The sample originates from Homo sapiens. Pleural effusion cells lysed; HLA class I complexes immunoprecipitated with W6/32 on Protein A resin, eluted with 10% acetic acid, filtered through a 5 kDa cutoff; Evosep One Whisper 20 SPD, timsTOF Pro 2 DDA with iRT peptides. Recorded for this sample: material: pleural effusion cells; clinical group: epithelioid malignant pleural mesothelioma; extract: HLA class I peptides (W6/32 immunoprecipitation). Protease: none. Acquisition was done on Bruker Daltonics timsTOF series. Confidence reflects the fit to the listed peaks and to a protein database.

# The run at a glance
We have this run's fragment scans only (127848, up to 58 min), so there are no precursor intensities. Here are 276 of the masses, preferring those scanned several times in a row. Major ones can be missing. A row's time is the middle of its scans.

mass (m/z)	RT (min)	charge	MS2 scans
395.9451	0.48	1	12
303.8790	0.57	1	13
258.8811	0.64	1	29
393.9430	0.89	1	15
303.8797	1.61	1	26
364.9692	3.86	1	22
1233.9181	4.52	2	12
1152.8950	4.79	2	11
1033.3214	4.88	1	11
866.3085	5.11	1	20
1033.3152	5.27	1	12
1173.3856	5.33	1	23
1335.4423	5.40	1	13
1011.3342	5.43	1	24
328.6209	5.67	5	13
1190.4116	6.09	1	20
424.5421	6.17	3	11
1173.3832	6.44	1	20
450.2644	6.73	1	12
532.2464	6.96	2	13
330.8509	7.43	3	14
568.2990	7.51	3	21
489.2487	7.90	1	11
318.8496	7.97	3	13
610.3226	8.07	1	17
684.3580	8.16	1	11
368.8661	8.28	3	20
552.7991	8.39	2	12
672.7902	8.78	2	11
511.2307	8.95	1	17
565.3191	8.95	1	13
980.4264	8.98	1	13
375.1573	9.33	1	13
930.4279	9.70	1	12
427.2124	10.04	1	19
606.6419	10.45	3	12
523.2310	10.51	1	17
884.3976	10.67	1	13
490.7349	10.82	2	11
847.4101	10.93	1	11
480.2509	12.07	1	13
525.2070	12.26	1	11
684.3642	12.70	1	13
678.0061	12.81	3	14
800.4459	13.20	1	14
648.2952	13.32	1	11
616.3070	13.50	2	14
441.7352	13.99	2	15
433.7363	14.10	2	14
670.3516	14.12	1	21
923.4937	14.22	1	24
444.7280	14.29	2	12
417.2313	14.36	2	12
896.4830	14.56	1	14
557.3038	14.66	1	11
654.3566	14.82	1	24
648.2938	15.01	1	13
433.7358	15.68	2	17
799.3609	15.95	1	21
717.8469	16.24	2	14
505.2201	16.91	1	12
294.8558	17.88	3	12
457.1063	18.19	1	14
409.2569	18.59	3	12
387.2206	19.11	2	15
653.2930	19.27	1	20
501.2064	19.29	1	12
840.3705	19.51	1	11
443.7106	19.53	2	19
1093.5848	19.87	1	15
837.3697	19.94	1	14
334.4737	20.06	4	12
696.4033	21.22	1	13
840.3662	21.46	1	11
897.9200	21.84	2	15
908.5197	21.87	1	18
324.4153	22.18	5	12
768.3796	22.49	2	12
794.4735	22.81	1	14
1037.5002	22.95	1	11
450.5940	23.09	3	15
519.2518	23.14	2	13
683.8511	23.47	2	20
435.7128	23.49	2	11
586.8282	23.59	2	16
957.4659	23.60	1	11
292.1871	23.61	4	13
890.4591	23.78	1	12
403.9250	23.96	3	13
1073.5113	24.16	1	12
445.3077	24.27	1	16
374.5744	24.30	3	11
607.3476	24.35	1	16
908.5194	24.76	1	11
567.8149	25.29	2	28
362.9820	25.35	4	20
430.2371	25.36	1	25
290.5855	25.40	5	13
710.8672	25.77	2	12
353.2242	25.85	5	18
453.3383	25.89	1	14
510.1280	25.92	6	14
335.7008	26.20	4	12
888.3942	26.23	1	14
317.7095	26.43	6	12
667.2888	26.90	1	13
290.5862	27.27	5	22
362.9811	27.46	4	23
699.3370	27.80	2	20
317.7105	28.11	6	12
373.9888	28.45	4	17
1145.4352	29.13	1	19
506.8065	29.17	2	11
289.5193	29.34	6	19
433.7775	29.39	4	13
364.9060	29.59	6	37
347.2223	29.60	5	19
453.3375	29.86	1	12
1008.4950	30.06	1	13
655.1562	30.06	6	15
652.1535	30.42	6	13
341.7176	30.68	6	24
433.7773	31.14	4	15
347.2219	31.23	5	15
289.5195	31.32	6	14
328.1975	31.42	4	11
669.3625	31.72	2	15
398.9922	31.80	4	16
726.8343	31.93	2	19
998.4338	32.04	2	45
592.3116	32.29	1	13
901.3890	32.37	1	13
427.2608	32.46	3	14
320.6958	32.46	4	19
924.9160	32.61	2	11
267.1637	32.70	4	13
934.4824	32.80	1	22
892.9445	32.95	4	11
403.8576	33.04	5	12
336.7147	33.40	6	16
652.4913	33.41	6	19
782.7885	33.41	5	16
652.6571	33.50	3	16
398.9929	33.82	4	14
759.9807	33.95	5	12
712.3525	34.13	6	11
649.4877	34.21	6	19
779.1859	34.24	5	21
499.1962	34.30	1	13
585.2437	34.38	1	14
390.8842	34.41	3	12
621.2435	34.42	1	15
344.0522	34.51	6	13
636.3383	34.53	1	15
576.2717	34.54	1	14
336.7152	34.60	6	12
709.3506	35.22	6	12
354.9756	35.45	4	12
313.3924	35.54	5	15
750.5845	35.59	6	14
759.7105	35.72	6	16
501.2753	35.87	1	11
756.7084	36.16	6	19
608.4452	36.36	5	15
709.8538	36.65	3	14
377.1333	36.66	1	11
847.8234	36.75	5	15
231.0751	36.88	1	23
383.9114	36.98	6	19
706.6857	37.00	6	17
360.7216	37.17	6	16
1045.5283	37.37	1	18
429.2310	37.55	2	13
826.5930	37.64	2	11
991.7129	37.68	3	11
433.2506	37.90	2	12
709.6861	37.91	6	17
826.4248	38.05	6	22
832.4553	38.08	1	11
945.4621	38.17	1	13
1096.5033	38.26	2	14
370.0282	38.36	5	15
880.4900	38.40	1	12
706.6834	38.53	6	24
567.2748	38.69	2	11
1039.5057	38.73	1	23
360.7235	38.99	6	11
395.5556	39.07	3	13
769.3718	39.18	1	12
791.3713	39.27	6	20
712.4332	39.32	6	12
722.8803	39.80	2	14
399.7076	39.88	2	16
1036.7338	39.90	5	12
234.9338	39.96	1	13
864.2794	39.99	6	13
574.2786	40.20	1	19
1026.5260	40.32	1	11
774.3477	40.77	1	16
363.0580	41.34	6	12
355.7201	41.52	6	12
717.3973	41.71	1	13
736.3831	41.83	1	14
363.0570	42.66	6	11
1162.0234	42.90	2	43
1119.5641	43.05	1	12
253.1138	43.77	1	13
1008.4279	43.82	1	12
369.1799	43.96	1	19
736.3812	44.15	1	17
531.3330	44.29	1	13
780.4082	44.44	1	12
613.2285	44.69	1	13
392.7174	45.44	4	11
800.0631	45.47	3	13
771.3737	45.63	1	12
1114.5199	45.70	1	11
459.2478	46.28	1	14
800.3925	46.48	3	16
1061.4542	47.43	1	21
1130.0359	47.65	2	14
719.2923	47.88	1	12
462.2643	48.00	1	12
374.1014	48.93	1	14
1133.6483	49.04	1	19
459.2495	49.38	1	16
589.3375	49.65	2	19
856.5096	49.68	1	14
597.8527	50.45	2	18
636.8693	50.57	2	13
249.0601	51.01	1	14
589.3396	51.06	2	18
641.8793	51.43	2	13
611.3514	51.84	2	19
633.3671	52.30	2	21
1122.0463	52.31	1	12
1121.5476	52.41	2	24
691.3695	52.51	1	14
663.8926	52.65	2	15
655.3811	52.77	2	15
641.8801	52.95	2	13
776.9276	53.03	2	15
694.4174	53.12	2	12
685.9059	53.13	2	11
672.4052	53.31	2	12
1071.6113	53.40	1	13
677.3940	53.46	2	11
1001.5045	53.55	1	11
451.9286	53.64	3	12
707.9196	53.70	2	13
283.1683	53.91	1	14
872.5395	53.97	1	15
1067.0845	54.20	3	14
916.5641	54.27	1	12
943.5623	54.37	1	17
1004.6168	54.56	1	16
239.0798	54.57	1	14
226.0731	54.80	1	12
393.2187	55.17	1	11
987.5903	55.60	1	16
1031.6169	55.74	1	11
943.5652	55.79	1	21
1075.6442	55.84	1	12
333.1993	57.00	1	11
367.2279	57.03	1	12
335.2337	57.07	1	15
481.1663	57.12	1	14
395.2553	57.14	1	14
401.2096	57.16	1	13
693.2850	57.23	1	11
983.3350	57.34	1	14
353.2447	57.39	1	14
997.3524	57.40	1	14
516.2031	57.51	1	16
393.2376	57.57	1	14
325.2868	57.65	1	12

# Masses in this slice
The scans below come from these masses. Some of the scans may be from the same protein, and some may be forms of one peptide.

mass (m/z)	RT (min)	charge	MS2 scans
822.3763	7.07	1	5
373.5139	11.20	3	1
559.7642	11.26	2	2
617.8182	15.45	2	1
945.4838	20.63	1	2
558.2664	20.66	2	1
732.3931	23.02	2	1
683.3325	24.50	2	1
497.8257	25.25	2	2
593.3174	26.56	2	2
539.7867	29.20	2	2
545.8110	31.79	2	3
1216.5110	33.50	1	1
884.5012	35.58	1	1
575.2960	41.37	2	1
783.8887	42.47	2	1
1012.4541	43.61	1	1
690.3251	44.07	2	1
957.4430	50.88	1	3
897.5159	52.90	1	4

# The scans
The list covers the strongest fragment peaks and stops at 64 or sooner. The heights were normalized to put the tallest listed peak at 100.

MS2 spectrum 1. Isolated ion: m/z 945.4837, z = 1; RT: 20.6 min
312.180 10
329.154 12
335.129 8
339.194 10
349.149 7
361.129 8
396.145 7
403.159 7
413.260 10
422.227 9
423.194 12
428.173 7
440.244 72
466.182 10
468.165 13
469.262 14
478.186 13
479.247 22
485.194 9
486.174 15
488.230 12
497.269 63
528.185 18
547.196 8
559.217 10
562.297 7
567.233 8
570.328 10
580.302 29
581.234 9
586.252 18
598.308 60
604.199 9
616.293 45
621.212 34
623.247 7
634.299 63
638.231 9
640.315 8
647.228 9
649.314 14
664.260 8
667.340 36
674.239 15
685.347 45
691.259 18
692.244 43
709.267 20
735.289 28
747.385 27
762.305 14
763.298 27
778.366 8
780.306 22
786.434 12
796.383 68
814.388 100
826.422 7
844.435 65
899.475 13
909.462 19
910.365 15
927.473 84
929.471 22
Fragment ions:
814.39 → b8
927.47 → precursor-H2O
440.24 → b4
796.38 → b8-H2O
844.44 → y8
634.30 → y6
497.27 → b5
598.31 → b6
616.29 → y6-H2O
685.35 → b7
667.34 → b7-H2O
580.30 → b6-H2O
747.39 → y7
488.23 → y5-H2O
570.33 → a6
826.42 → y8-H2O
ID: TPIQGTSEL
Certainty: 0.99
Could also be: none found

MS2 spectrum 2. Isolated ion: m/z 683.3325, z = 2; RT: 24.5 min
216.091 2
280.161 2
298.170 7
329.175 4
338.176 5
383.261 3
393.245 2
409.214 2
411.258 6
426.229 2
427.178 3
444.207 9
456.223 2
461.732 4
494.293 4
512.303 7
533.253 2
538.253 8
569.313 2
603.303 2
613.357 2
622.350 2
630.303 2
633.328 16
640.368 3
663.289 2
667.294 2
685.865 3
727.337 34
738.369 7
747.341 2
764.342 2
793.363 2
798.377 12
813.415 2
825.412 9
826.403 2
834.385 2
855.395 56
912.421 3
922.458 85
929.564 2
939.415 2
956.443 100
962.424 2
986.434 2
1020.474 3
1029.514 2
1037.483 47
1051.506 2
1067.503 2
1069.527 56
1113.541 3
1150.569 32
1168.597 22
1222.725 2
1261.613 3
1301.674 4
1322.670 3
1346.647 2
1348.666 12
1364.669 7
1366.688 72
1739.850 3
Fragment ions:
922.46 → y8
1037.48 → y9
1150.57 → y10
633.33 → y5-H2O
444.21 → b4
825.41 → y7
538.25 → y4
738.37 → y6
461.73 → y8++
329.18 → b3
427.18 → b4-NH3
1113.54 → b10
1261.61 → y11-NH3
1020.47 → y9-NH3
939.42 → b9-H2O
216.09 → b2
826.40 → y7 13C
409.21 → y3
ID: SQIDPSSIERAY
Certainty: 0.99
Could also be: none found

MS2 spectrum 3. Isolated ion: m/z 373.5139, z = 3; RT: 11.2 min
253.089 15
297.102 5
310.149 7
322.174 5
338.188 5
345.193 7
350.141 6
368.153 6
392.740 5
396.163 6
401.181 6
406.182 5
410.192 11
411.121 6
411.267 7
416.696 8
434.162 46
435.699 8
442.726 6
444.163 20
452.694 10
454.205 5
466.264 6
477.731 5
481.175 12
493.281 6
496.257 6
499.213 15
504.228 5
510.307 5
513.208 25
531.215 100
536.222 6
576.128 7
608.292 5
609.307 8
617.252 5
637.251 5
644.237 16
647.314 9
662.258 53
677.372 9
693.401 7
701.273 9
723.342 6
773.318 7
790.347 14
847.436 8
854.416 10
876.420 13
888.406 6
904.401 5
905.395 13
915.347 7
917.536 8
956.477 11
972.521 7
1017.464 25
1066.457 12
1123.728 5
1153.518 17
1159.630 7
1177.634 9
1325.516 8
Fragment ions:
531.22 → y4
662.26 → y5
434.16 → y3
1017.46 → y8
513.21 → y4-H2O
644.24 → y5-H2O
253.09 → int. HD
790.35 → y6
481.18 → int. MPHD
452.69 → y7++
773.32 → y6-NH3
350.14 → int. PHD
297.10 → y2
904.40 → y7
ID: TLNKMPHDY
Certainty: 0.99
Could also be: none found

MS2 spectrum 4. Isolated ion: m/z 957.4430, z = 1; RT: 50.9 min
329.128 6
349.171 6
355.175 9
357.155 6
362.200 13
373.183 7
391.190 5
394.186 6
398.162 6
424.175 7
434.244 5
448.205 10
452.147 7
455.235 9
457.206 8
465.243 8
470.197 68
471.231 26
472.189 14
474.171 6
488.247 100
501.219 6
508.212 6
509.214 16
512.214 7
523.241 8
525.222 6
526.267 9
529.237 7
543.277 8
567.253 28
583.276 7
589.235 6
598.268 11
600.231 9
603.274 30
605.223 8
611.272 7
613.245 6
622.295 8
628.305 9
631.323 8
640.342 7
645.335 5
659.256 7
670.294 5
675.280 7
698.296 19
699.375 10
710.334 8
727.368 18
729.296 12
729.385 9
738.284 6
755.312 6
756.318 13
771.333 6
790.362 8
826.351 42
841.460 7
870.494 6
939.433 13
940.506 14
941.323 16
Fragment ions:
488.25 → y5
470.20 → b4
826.35 → b8
603.27 → y6
567.25 → b5
698.30 → b6
939.43 → precursor-H2O
355.18 → b3
373.18 → y4-H2O
357.16 → int. PMGA
755.31 → b7
771.33 → y7-H2O
670.29 → a6
391.19 → y4
ID: PAWDPMGAL
Certainty: 0.99
Could also be: none found

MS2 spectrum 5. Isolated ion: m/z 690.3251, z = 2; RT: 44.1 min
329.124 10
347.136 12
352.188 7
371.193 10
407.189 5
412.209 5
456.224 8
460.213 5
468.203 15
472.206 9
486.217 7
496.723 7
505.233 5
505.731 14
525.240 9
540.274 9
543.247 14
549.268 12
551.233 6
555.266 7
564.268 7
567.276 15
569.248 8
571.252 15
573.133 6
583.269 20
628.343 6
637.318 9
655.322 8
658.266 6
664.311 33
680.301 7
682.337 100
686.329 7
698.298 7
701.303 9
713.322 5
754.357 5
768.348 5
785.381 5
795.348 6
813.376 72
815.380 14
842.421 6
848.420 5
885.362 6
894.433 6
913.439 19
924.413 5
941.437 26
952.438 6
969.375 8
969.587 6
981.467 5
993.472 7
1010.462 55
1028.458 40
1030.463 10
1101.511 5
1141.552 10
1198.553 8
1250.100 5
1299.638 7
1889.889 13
Fragment ions:
682.34 → b6
813.38 → b7
1010.46 → b9-H2O
1028.46 → b9
941.44 → b8
583.27 → b5
913.44 → a8
468.20 → b4-H2O
567.28 → y5
347.14 → int. MQS
549.27 → y5-H2O
329.12 → int. MQS-H2O
371.19 → b3
1141.55 → b10
1198.55 → b11
456.22 → int. PVMQ
680.30 → y6-H2O
555.27 → a5
352.19 → y3
486.22 → b4
894.43 → y8
460.21 → int. MQSL
924.41 → b8-NH3
785.38 → a7
ID: QEIDPVMQSLGY
Certainty: 0.99
Could also be: none found

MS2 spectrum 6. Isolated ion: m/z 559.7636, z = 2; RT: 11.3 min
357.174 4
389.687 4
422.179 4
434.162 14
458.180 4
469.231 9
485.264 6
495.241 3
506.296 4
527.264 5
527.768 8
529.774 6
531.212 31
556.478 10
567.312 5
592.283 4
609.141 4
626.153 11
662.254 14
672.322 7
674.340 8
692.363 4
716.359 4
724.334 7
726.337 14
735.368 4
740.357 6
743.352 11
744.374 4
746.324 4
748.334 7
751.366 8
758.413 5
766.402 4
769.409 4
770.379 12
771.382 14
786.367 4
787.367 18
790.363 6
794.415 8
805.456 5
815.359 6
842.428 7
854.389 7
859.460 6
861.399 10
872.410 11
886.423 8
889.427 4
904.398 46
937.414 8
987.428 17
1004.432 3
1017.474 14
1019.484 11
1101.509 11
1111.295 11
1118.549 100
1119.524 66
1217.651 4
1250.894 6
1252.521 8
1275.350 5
Same neutral mass as scan 3, at another charge and at about the same time. Recurring here: that scan's y3, y4, y5, y6, y7 and y8.
Fragment ions:
904.40 → y7
531.21 → y4
434.16 → y3
1017.47 → y8
662.25 → y5
469.23 → b8++
937.41 → b8
790.36 → y6
ID: TLNKMPHDY
Certainty: 0.99
Could also be: none found

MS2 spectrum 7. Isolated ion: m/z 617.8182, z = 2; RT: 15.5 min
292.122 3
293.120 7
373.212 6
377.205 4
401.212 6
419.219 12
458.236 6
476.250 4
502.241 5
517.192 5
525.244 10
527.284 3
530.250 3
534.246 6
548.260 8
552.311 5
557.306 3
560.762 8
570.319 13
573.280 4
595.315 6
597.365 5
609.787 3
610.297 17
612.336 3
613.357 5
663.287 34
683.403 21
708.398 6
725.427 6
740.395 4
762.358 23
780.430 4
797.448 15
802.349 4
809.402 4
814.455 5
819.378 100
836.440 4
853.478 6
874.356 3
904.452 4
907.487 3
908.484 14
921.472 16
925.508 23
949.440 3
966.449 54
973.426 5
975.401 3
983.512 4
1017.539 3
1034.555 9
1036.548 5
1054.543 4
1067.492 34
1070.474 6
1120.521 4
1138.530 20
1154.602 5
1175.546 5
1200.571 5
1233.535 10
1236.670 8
Fragment ions:
925.51 → b8
683.40 → b6
921.47 → y7
797.45 → b7
908.48 → b8-NH3
570.32 → b5
1034.56 → y8
552.31 → b5-H2O
904.45 → y7-NH3
292.12 → y2-H2O
527.28 → b9++
907.49 → b8-H2O
ID: AELKQLNQQY
Certainty: 0.99
Could also be: none found

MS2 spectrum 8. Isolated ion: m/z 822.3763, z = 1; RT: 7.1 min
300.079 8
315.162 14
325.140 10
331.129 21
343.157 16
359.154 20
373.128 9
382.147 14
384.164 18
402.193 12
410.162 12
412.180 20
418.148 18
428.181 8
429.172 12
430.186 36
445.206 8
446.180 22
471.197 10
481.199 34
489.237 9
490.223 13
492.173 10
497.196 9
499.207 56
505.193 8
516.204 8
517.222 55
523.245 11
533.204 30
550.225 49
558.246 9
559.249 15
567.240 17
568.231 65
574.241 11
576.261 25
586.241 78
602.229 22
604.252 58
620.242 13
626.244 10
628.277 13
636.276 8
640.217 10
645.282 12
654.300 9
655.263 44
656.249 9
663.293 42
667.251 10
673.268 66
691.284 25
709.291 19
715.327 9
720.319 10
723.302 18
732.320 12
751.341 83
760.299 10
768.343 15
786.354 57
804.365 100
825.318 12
Fragment ions:
804.37 → precursor-H2O
751.34 → y8
586.24 → b7-H2O
673.27 → b8-H2O
604.25 → b7
499.21 → b6-H2O
517.22 → b6
663.29 → a8
430.19 → b5
691.28 → b8
576.26 → a7
446.18 → int. PSSSS
359.15 → int. PSSS
412.18 → b5-H2O
343.16 → b4
315.16 → a4
402.19 → a5
654.30 → y7
636.28 → y7-H2O
ID: APSSSSSSL
Certainty: 0.95
Could also be: none found

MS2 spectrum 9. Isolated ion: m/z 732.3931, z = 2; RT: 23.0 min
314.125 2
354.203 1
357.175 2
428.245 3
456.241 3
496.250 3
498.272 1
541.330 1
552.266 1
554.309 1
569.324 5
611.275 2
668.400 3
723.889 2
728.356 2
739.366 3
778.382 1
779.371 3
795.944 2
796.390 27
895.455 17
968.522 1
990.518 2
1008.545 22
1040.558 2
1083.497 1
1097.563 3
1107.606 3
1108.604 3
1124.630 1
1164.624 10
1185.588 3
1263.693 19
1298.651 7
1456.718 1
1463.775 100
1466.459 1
Fragment ions:
1463.78 → precursor
796.39 → y7
1008.55 → y9
1263.69 → y12
895.46 → y8
1164.62 → y11
569.32 → b6
456.24 → b5
1108.60 → y10 13C
496.25 → y4
428.25 → a5
668.40 → b7
739.37 → y6
779.37 → y7-NH3
1107.61 → y10
357.18 → b4
723.89 → precursor-NH3++
611.28 → y5
990.52 → y9-H2O
1124.63 → b11
541.33 → a6
554.31 → y10++
968.52 → b10
778.38 → y7-H2O
ID: AEVGVLVGKDRSSF
Certainty: 0.99
Could also be: none found

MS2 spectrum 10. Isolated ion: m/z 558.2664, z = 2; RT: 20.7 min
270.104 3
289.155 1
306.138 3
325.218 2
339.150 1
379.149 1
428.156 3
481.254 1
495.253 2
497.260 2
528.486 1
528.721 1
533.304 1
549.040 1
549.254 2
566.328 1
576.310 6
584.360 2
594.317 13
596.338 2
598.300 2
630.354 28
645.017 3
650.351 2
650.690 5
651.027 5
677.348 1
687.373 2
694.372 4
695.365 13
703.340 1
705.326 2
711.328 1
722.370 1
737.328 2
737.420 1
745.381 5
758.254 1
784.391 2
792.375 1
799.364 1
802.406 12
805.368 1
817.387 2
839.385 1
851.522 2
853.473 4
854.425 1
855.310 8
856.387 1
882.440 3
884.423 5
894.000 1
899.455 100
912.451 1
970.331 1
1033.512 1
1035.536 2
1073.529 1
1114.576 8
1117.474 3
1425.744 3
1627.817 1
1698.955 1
Fragment ions:
899.46 → y8
630.35 → y5
594.32 → int. PGDPKV
802.41 → y7
745.38 → y6
882.44 → y8-NH3
306.14 → y2
270.10 → int. PGD
549.25 → precursor-H2O++
495.25 → int. PGDPK
325.22 → int. PKV
784.39 → y7-H2O
711.33 → b7
533.30 → y4
792.38 → b8-H2O
ID: SEPGDPKVTW
Certainty: 0.99
Could also be: none found

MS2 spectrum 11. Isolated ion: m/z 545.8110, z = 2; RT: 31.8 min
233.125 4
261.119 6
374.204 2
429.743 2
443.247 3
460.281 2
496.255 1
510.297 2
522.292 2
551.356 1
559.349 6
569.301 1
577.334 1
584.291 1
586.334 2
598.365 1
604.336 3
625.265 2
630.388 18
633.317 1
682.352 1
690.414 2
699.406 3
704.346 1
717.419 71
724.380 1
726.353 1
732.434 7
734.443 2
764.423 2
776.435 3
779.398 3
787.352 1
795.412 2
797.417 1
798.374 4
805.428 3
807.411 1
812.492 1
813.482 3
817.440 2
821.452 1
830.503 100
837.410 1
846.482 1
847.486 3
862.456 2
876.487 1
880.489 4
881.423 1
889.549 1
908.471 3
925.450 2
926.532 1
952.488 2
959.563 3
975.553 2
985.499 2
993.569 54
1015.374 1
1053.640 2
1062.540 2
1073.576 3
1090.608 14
Fragment ions:
830.50 → y8
717.42 → y7
993.57 → y9
630.39 → y6
1090.61 → precursor
261.12 → b2
559.35 → y5
233.13 → a2
699.41 → y7-H2O
813.48 → y8-NH3
443.25 → y4-NH3
374.20 → b3
460.28 → y4
429.74 → b8++
975.55 → y9-H2O
812.49 → y8-H2O
ID: PYLSAVRATL
Certainty: 0.99
Could also be: none found
Apparently also in the isolation window: NENPLRALY [z=2] - y4 522.29, y6 732.43, b7 795.41, y7 846.48

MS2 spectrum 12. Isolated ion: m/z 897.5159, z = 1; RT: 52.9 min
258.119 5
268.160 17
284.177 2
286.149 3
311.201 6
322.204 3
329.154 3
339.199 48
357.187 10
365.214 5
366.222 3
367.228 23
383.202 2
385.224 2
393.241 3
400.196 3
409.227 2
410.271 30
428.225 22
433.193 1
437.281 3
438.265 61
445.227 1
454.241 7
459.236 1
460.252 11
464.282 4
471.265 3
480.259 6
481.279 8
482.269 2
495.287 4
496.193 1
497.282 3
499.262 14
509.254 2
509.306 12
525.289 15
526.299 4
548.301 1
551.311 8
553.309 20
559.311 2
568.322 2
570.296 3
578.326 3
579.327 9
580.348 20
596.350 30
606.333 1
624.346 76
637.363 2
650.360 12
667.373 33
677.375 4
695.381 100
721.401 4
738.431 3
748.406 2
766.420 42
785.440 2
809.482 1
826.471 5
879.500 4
Fragment ions:
695.38 → b7
624.35 → b6
438.27 → b5
339.20 → b4
766.42 → b8
596.35 → a6
410.27 → a5
367.23 → int. PVAV
428.23 → int. AVWA
553.31 → int. PVAVW
268.16 → b3
460.25 → y4
357.19 → int. AVW
311.20 → a4
258.12 → int. WA
826.47 → y8
677.38 → b7-H2O
879.50 → precursor-H2O
329.15 → int. WAA
738.43 → a8
286.15 → int. VW
559.31 → y5
748.41 → b8-H2O
606.33 → b6-H2O
ID: APVAVWAAL
Certainty: 0.99
Could also be: none found

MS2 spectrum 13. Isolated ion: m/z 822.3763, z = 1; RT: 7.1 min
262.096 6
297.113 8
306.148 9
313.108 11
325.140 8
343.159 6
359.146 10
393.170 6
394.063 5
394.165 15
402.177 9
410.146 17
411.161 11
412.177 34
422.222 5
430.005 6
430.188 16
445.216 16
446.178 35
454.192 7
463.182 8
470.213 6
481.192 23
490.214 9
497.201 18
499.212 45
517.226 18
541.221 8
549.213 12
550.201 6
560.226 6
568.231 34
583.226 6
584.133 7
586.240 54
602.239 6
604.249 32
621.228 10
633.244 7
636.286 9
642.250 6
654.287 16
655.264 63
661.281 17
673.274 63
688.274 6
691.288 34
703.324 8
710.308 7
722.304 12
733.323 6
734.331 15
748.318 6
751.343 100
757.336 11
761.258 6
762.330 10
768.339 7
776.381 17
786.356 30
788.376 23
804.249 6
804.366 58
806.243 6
The same precursor as scan 8 and at about the same time. The peaks in common include scan 8's b4, b5, b6, b7, b8, y7 and y8.
Fragment ions:
751.34 → y8
673.27 → b8-H2O
804.37 → precursor-H2O
586.24 → b7-H2O
499.21 → b6-H2O
446.18 → int. PSSSS
412.18 → b5-H2O
691.29 → b8
604.25 → b7
517.23 → b6
430.19 → b5
654.29 → y7
636.29 → y7-H2O
325.14 → b4-H2O
343.16 → b4
733.32 → y8-H2O
ID: APSSSSSSL
Certainty: 0.65
Could also be: PGTSSSSSL 0.30
More than one sequence is compatible with the scan.

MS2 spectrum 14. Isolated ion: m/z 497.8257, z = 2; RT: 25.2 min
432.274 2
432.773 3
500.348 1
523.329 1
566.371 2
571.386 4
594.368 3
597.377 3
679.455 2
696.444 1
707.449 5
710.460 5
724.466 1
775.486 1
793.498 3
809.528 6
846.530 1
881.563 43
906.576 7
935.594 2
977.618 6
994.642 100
Fragment ions:
994.64 → precursor
906.58 → y8-NH3
809.53 → y7-NH3
710.46 → y6-NH3
707.45 → b7
571.39 → y5
594.37 → b6
679.46 → a7
566.37 → a6
432.27 → b8++
846.53 → b8-NH3
500.35 → y4
ID: APVRAVLRL
Certainty: 0.99
Could also be: none found

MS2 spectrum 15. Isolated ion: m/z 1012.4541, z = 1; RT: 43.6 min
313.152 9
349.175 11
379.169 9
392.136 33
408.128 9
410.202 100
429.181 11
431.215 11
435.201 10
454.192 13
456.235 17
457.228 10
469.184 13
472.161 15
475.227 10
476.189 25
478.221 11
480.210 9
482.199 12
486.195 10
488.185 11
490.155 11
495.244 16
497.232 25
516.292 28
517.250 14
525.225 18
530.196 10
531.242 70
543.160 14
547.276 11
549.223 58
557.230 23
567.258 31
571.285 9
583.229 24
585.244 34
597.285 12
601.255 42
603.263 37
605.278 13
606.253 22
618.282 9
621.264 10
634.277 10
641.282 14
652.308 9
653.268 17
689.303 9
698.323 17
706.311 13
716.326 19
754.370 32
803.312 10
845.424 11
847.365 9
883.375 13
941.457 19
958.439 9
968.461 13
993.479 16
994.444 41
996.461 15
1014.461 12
Fragment ions:
410.20 → y3
994.44 → precursor-H2O
603.26 → b6
585.24 → b6-H2O
754.37 → y7
497.23 → y4
641.28 → y6
429.18 → b4
847.37 → b8
313.15 → y2
ID: EEIGSSPFF
Certainty: 0.99
Could also be: none found

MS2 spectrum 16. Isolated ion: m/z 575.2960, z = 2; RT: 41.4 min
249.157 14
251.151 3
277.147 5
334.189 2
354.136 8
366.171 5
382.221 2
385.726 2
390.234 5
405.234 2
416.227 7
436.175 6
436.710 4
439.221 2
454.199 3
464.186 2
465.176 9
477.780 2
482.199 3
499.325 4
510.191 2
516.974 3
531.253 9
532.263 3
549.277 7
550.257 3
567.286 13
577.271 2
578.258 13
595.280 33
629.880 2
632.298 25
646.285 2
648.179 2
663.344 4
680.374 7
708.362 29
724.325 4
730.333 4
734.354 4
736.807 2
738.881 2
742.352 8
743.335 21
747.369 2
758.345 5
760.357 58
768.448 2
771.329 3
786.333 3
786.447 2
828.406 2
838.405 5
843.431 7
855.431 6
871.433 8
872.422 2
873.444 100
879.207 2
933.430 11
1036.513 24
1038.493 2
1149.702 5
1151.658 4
Fragment ions:
873.44 → y7
760.36 → y6
632.30 → y5
1036.51 → y8
743.34 → y6-NH3
249.16 → a2
531.25 → y4
354.14 → int. TDH
871.43 → b7
742.35 → y6-H2O
416.23 → y3
843.43 → a7
855.43 → y7-H2O
390.23 → b3
366.17 → int. DHL
277.15 → b2
734.35 → b6
482.20 → int. QTDH
251.15 → int. HL
532.26 → y4 13C
872.42 → b7 13C
ID: LYIQTDHLF
Certainty: 0.99
Could also be: none found

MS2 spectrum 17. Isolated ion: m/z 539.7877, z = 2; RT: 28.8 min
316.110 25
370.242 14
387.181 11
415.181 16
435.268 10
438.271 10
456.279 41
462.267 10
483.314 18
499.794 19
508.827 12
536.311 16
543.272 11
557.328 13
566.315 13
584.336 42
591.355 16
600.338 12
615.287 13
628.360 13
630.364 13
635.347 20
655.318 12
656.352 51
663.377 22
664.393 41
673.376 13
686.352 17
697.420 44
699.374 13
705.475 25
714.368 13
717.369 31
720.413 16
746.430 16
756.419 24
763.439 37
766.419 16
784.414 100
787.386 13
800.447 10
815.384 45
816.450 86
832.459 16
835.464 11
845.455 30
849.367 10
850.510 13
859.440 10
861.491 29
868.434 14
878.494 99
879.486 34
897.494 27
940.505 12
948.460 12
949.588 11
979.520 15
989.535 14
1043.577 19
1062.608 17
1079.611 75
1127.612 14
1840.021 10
Fragment ions:
784.41 → b7
878.49 → y7
656.35 → b6
664.39 → y5
456.28 → int. DVKL
879.49 → b8-H2O
897.49 → b8
316.11 → b3
756.42 → a7
766.42 → b7-H2O
536.31 → y4
415.18 → b4
746.43 → y6-NH3
370.24 → int. KLQ
989.54 → y8-H2O
628.36 → a6
543.27 → b5
387.18 → a4
ID: AEDVKLQLY
Certainty: 0.99
Could also be: none found

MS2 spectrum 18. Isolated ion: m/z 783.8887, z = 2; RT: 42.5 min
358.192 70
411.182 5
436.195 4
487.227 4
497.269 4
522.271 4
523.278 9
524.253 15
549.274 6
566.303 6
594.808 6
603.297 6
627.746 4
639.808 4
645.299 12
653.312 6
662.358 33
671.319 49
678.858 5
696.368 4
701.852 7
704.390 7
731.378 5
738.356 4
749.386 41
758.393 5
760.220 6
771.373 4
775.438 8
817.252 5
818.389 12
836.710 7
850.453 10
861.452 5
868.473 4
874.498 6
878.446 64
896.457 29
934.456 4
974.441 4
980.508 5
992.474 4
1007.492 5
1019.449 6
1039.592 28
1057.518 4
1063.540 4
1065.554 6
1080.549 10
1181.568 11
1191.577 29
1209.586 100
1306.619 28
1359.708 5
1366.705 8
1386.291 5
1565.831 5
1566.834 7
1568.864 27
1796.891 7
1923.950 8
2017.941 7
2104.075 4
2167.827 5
Fragment ions:
1209.59 → b11
358.19 → y3
878.45 → b8-H2O
671.32 → y6
749.39 → b7
662.36 → b6
1191.58 → b11-H2O
896.46 → b8
1306.62 → b12
645.30 → b12-NH3++
818.39 → y7
1080.55 → b10
701.85 → b13-NH3++
549.27 → b5
653.31 → y6-H2O
731.38 → b7-H2O
411.18 → int. PSEP
868.47 → a8
497.27 → b9++
436.20 → b4
1063.54 → b10-NH3
487.23 → y4
ID: SNPHLLSFPSEPLE
Certainty: 0.99
Could also be: none found

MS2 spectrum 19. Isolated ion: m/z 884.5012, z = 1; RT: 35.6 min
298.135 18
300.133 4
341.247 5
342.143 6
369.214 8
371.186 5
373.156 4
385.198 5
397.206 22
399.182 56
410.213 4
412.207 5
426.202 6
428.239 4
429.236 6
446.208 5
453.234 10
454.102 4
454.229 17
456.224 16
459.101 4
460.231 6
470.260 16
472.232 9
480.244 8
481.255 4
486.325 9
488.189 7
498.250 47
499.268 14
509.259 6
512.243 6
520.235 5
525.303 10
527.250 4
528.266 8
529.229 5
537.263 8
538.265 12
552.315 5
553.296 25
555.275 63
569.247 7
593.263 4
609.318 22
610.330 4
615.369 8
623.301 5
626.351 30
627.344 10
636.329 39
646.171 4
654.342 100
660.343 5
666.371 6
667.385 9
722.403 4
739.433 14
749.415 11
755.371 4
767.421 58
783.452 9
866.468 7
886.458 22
Fragment ions:
654.34 → b7
555.28 → b6
767.42 → b8
399.18 → b4
498.25 → b5
636.33 → b7-H2O
626.35 → a7
553.30 → int. PAEVGV
397.21 → int. PAEV
298.14 → int. PAE
454.23 → int. PAEVG
470.26 → a5
739.43 → a8
749.42 → b8-H2O
627.34 → a7 13C
783.45 → y8
486.33 → y5
615.37 → y6
480.24 → b5-H2O
537.26 → b6-H2O
385.20 → int. EVGV
371.19 → a4
481.26 → b5-H2O 13C
ID: TPAEVGVLV
Certainty: 0.99
Could also be: none found

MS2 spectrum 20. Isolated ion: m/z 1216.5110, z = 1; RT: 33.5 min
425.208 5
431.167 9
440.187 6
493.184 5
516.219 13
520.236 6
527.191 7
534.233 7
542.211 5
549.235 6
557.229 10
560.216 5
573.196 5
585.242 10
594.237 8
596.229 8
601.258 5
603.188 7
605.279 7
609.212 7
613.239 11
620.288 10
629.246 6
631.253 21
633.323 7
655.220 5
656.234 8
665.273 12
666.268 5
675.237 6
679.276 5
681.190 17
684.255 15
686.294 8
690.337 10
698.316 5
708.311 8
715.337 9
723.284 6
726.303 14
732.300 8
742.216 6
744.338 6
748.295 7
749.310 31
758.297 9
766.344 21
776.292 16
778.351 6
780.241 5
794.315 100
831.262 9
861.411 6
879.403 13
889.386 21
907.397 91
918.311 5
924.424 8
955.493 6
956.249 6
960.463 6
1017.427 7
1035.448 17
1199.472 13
Fragment ions:
907.40 → y8-NH3
749.31 → y6-NH3
766.34 → y6
889.39 → b8-NH3
1035.45 → b9
1199.47 → precursor-NH3
924.42 → y8
1017.43 → b9-H2O
679.28 → b6
ID: YESANNRAEY
Certainty: 0.90
Could also be: none found

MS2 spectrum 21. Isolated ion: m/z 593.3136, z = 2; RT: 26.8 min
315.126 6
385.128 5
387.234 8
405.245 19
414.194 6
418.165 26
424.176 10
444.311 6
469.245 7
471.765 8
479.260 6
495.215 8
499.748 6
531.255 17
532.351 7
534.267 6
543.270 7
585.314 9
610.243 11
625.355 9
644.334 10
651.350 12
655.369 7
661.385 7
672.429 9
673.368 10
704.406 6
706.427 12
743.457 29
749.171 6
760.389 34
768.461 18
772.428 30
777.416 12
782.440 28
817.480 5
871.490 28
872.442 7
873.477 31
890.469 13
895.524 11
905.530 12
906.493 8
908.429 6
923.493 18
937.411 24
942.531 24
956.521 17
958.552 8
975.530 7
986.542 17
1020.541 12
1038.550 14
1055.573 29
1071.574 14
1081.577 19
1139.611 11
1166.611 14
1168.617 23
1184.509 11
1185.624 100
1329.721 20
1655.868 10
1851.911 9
Fragment ions:
1185.62 → precursor
772.43 → y6
871.49 → y7
418.17 → y3
942.53 → y8
768.46 → b7
531.26 → y4
1071.57 → y9
905.53 → b8
1020.54 → b9
644.33 → y5
471.77 → y8++
655.37 → b6
315.13 → b3
479.26 → int. IIHD
414.19 → b4
ID: NEAVKIIHDF
Certainty: 0.99
Could also be: none found
Apparently also in the isolation window: KYIPYKYVI [z=2] - b3 405.25, y6 782.44, y7 895.52, b7 956.52, b8 1055.57

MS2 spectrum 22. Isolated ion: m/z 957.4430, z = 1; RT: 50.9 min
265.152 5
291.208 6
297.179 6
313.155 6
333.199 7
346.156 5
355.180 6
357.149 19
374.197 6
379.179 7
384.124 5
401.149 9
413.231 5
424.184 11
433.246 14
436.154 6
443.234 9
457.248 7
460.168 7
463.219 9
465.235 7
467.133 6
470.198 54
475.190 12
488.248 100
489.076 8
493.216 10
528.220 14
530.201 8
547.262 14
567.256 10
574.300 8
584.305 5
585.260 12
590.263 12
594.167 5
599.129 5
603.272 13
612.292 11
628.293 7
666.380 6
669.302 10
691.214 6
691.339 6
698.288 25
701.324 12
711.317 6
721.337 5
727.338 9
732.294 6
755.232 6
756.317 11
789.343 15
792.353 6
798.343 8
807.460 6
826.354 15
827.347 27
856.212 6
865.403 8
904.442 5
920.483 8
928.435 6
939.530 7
Same precursor as scan 4 and at about the same time. The peaks in common include scan 4's b3, b4, b5, b6, b8, y5 and y6.
Fragment ions:
488.25 → y5
470.20 → b4
698.29 → b6
357.15 → int. PMGA
789.34 → y7
826.35 → b8
603.27 → y6
585.26 → y6-H2O
567.26 → b5
401.15 → int. DPMG
530.20 → int. WDPM
798.34 → a8
355.18 → b3
ID: PAWDPMGAL
Certainty: 0.99
Could also be: none found

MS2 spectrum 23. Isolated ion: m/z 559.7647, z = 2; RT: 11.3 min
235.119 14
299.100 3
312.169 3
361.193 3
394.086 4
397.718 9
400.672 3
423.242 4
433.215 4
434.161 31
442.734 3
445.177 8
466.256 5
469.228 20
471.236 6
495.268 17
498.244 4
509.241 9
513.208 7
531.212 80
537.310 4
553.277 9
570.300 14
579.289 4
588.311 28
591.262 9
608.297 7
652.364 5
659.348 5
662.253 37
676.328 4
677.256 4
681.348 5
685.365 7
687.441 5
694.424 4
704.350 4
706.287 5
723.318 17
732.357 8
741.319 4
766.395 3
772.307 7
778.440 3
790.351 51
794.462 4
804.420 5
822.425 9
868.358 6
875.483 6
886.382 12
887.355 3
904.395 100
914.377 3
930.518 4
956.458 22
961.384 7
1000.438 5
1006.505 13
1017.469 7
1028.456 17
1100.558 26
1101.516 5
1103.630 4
The same precursor as scan 6 and at about the same time. Shared peaks include that scan's b8++, y3, y4, y5, y6, y7 and y8.
Fragment ions:
904.40 → y7
531.21 → y4
790.35 → y6
662.25 → y5
434.16 → y3
588.31 → b5
469.23 → b8++
235.12 → int. PH
570.30 → b5-H2O
886.38 → y7-H2O
509.24 → y8++
822.43 → b7
1017.47 → y8
685.37 → b6
513.21 → y4-H2O
471.24 → int. NKMP
804.42 → b7-H2O
1000.44 → y8-NH3
887.36 → y7-NH3
ID: TLNKMPHDY
Certainty: 0.99
Could also be: none found

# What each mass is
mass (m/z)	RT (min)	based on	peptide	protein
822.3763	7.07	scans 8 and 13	APSSSSSSL	TNFRSF1B
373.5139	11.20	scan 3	TLNKMPHDY	NFKB1
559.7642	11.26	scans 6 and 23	TLNKMPHDY	NFKB1
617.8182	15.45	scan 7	AELKQLNQQY	ORC2
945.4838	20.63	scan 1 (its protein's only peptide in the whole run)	TPIQGTSEL	RUNX3 (rests on one peptide)
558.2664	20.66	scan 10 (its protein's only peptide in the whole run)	SEPGDPKVTW	ARHGAP31 (rests on one peptide)
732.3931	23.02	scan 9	AEVGVLVGKDRSSF	PFN1
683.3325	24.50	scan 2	SQIDPSSIERAY	EP300
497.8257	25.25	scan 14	APVRAVLRL	TOR4A
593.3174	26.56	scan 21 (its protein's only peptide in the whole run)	NEAVKIIHDF	RPA3 (rests on one peptide)
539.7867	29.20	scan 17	AEDVKLQLY	NFKB1
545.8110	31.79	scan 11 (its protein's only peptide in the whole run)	PYLSAVRATL	ARPC4 (rests on one peptide)
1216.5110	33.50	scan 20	YESANNRAEY	EP300
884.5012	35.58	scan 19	TPAEVGVLV	PFN1
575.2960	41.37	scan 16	LYIQTDHLF	ADAM10
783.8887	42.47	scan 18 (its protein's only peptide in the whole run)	SNPHLLSFPSEPLE	LILRA6 (rests on one peptide)
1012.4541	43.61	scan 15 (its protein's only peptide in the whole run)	EEIGSSPFF	LPXN (rests on one peptide)
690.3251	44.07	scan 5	QEIDPVMQSLGY	EP300 (or a close relative)
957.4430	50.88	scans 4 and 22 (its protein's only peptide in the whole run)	PAWDPMGAL	BLMH (rests on one peptide)
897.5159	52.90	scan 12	APVAVWAAL	TNFRSF1B

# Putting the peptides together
- Scans 2, 5 and 20: 3 peptides of Histone acetyltransferase p300 (EP300, Q09472). These scans cover residues 457-468, 620-629 and 1151-1162 of its 2414 residues. 1 of the peptides could also come from a close relative.
- Scans 3, 6, 17 and 23: 2 peptides of Nuclear factor NF-kappa-B p105 subunit (NFKB1, P19838). These scans cover residues 812-820 and 950-958 of its 968 residues.
- Scans 8 and 12: 2 peptides of Tumor necrosis factor receptor superfamily member 1B (TNFRSF1B, P20333). These scans cover residues 2-10 and 323-331 of its 461 residues. Scan 13 may belong here too.
- Scans 9 and 19: 2 peptides of Profilin-1 (PFN1, P07737). These scans cover residues 44-59 of its 140 residues.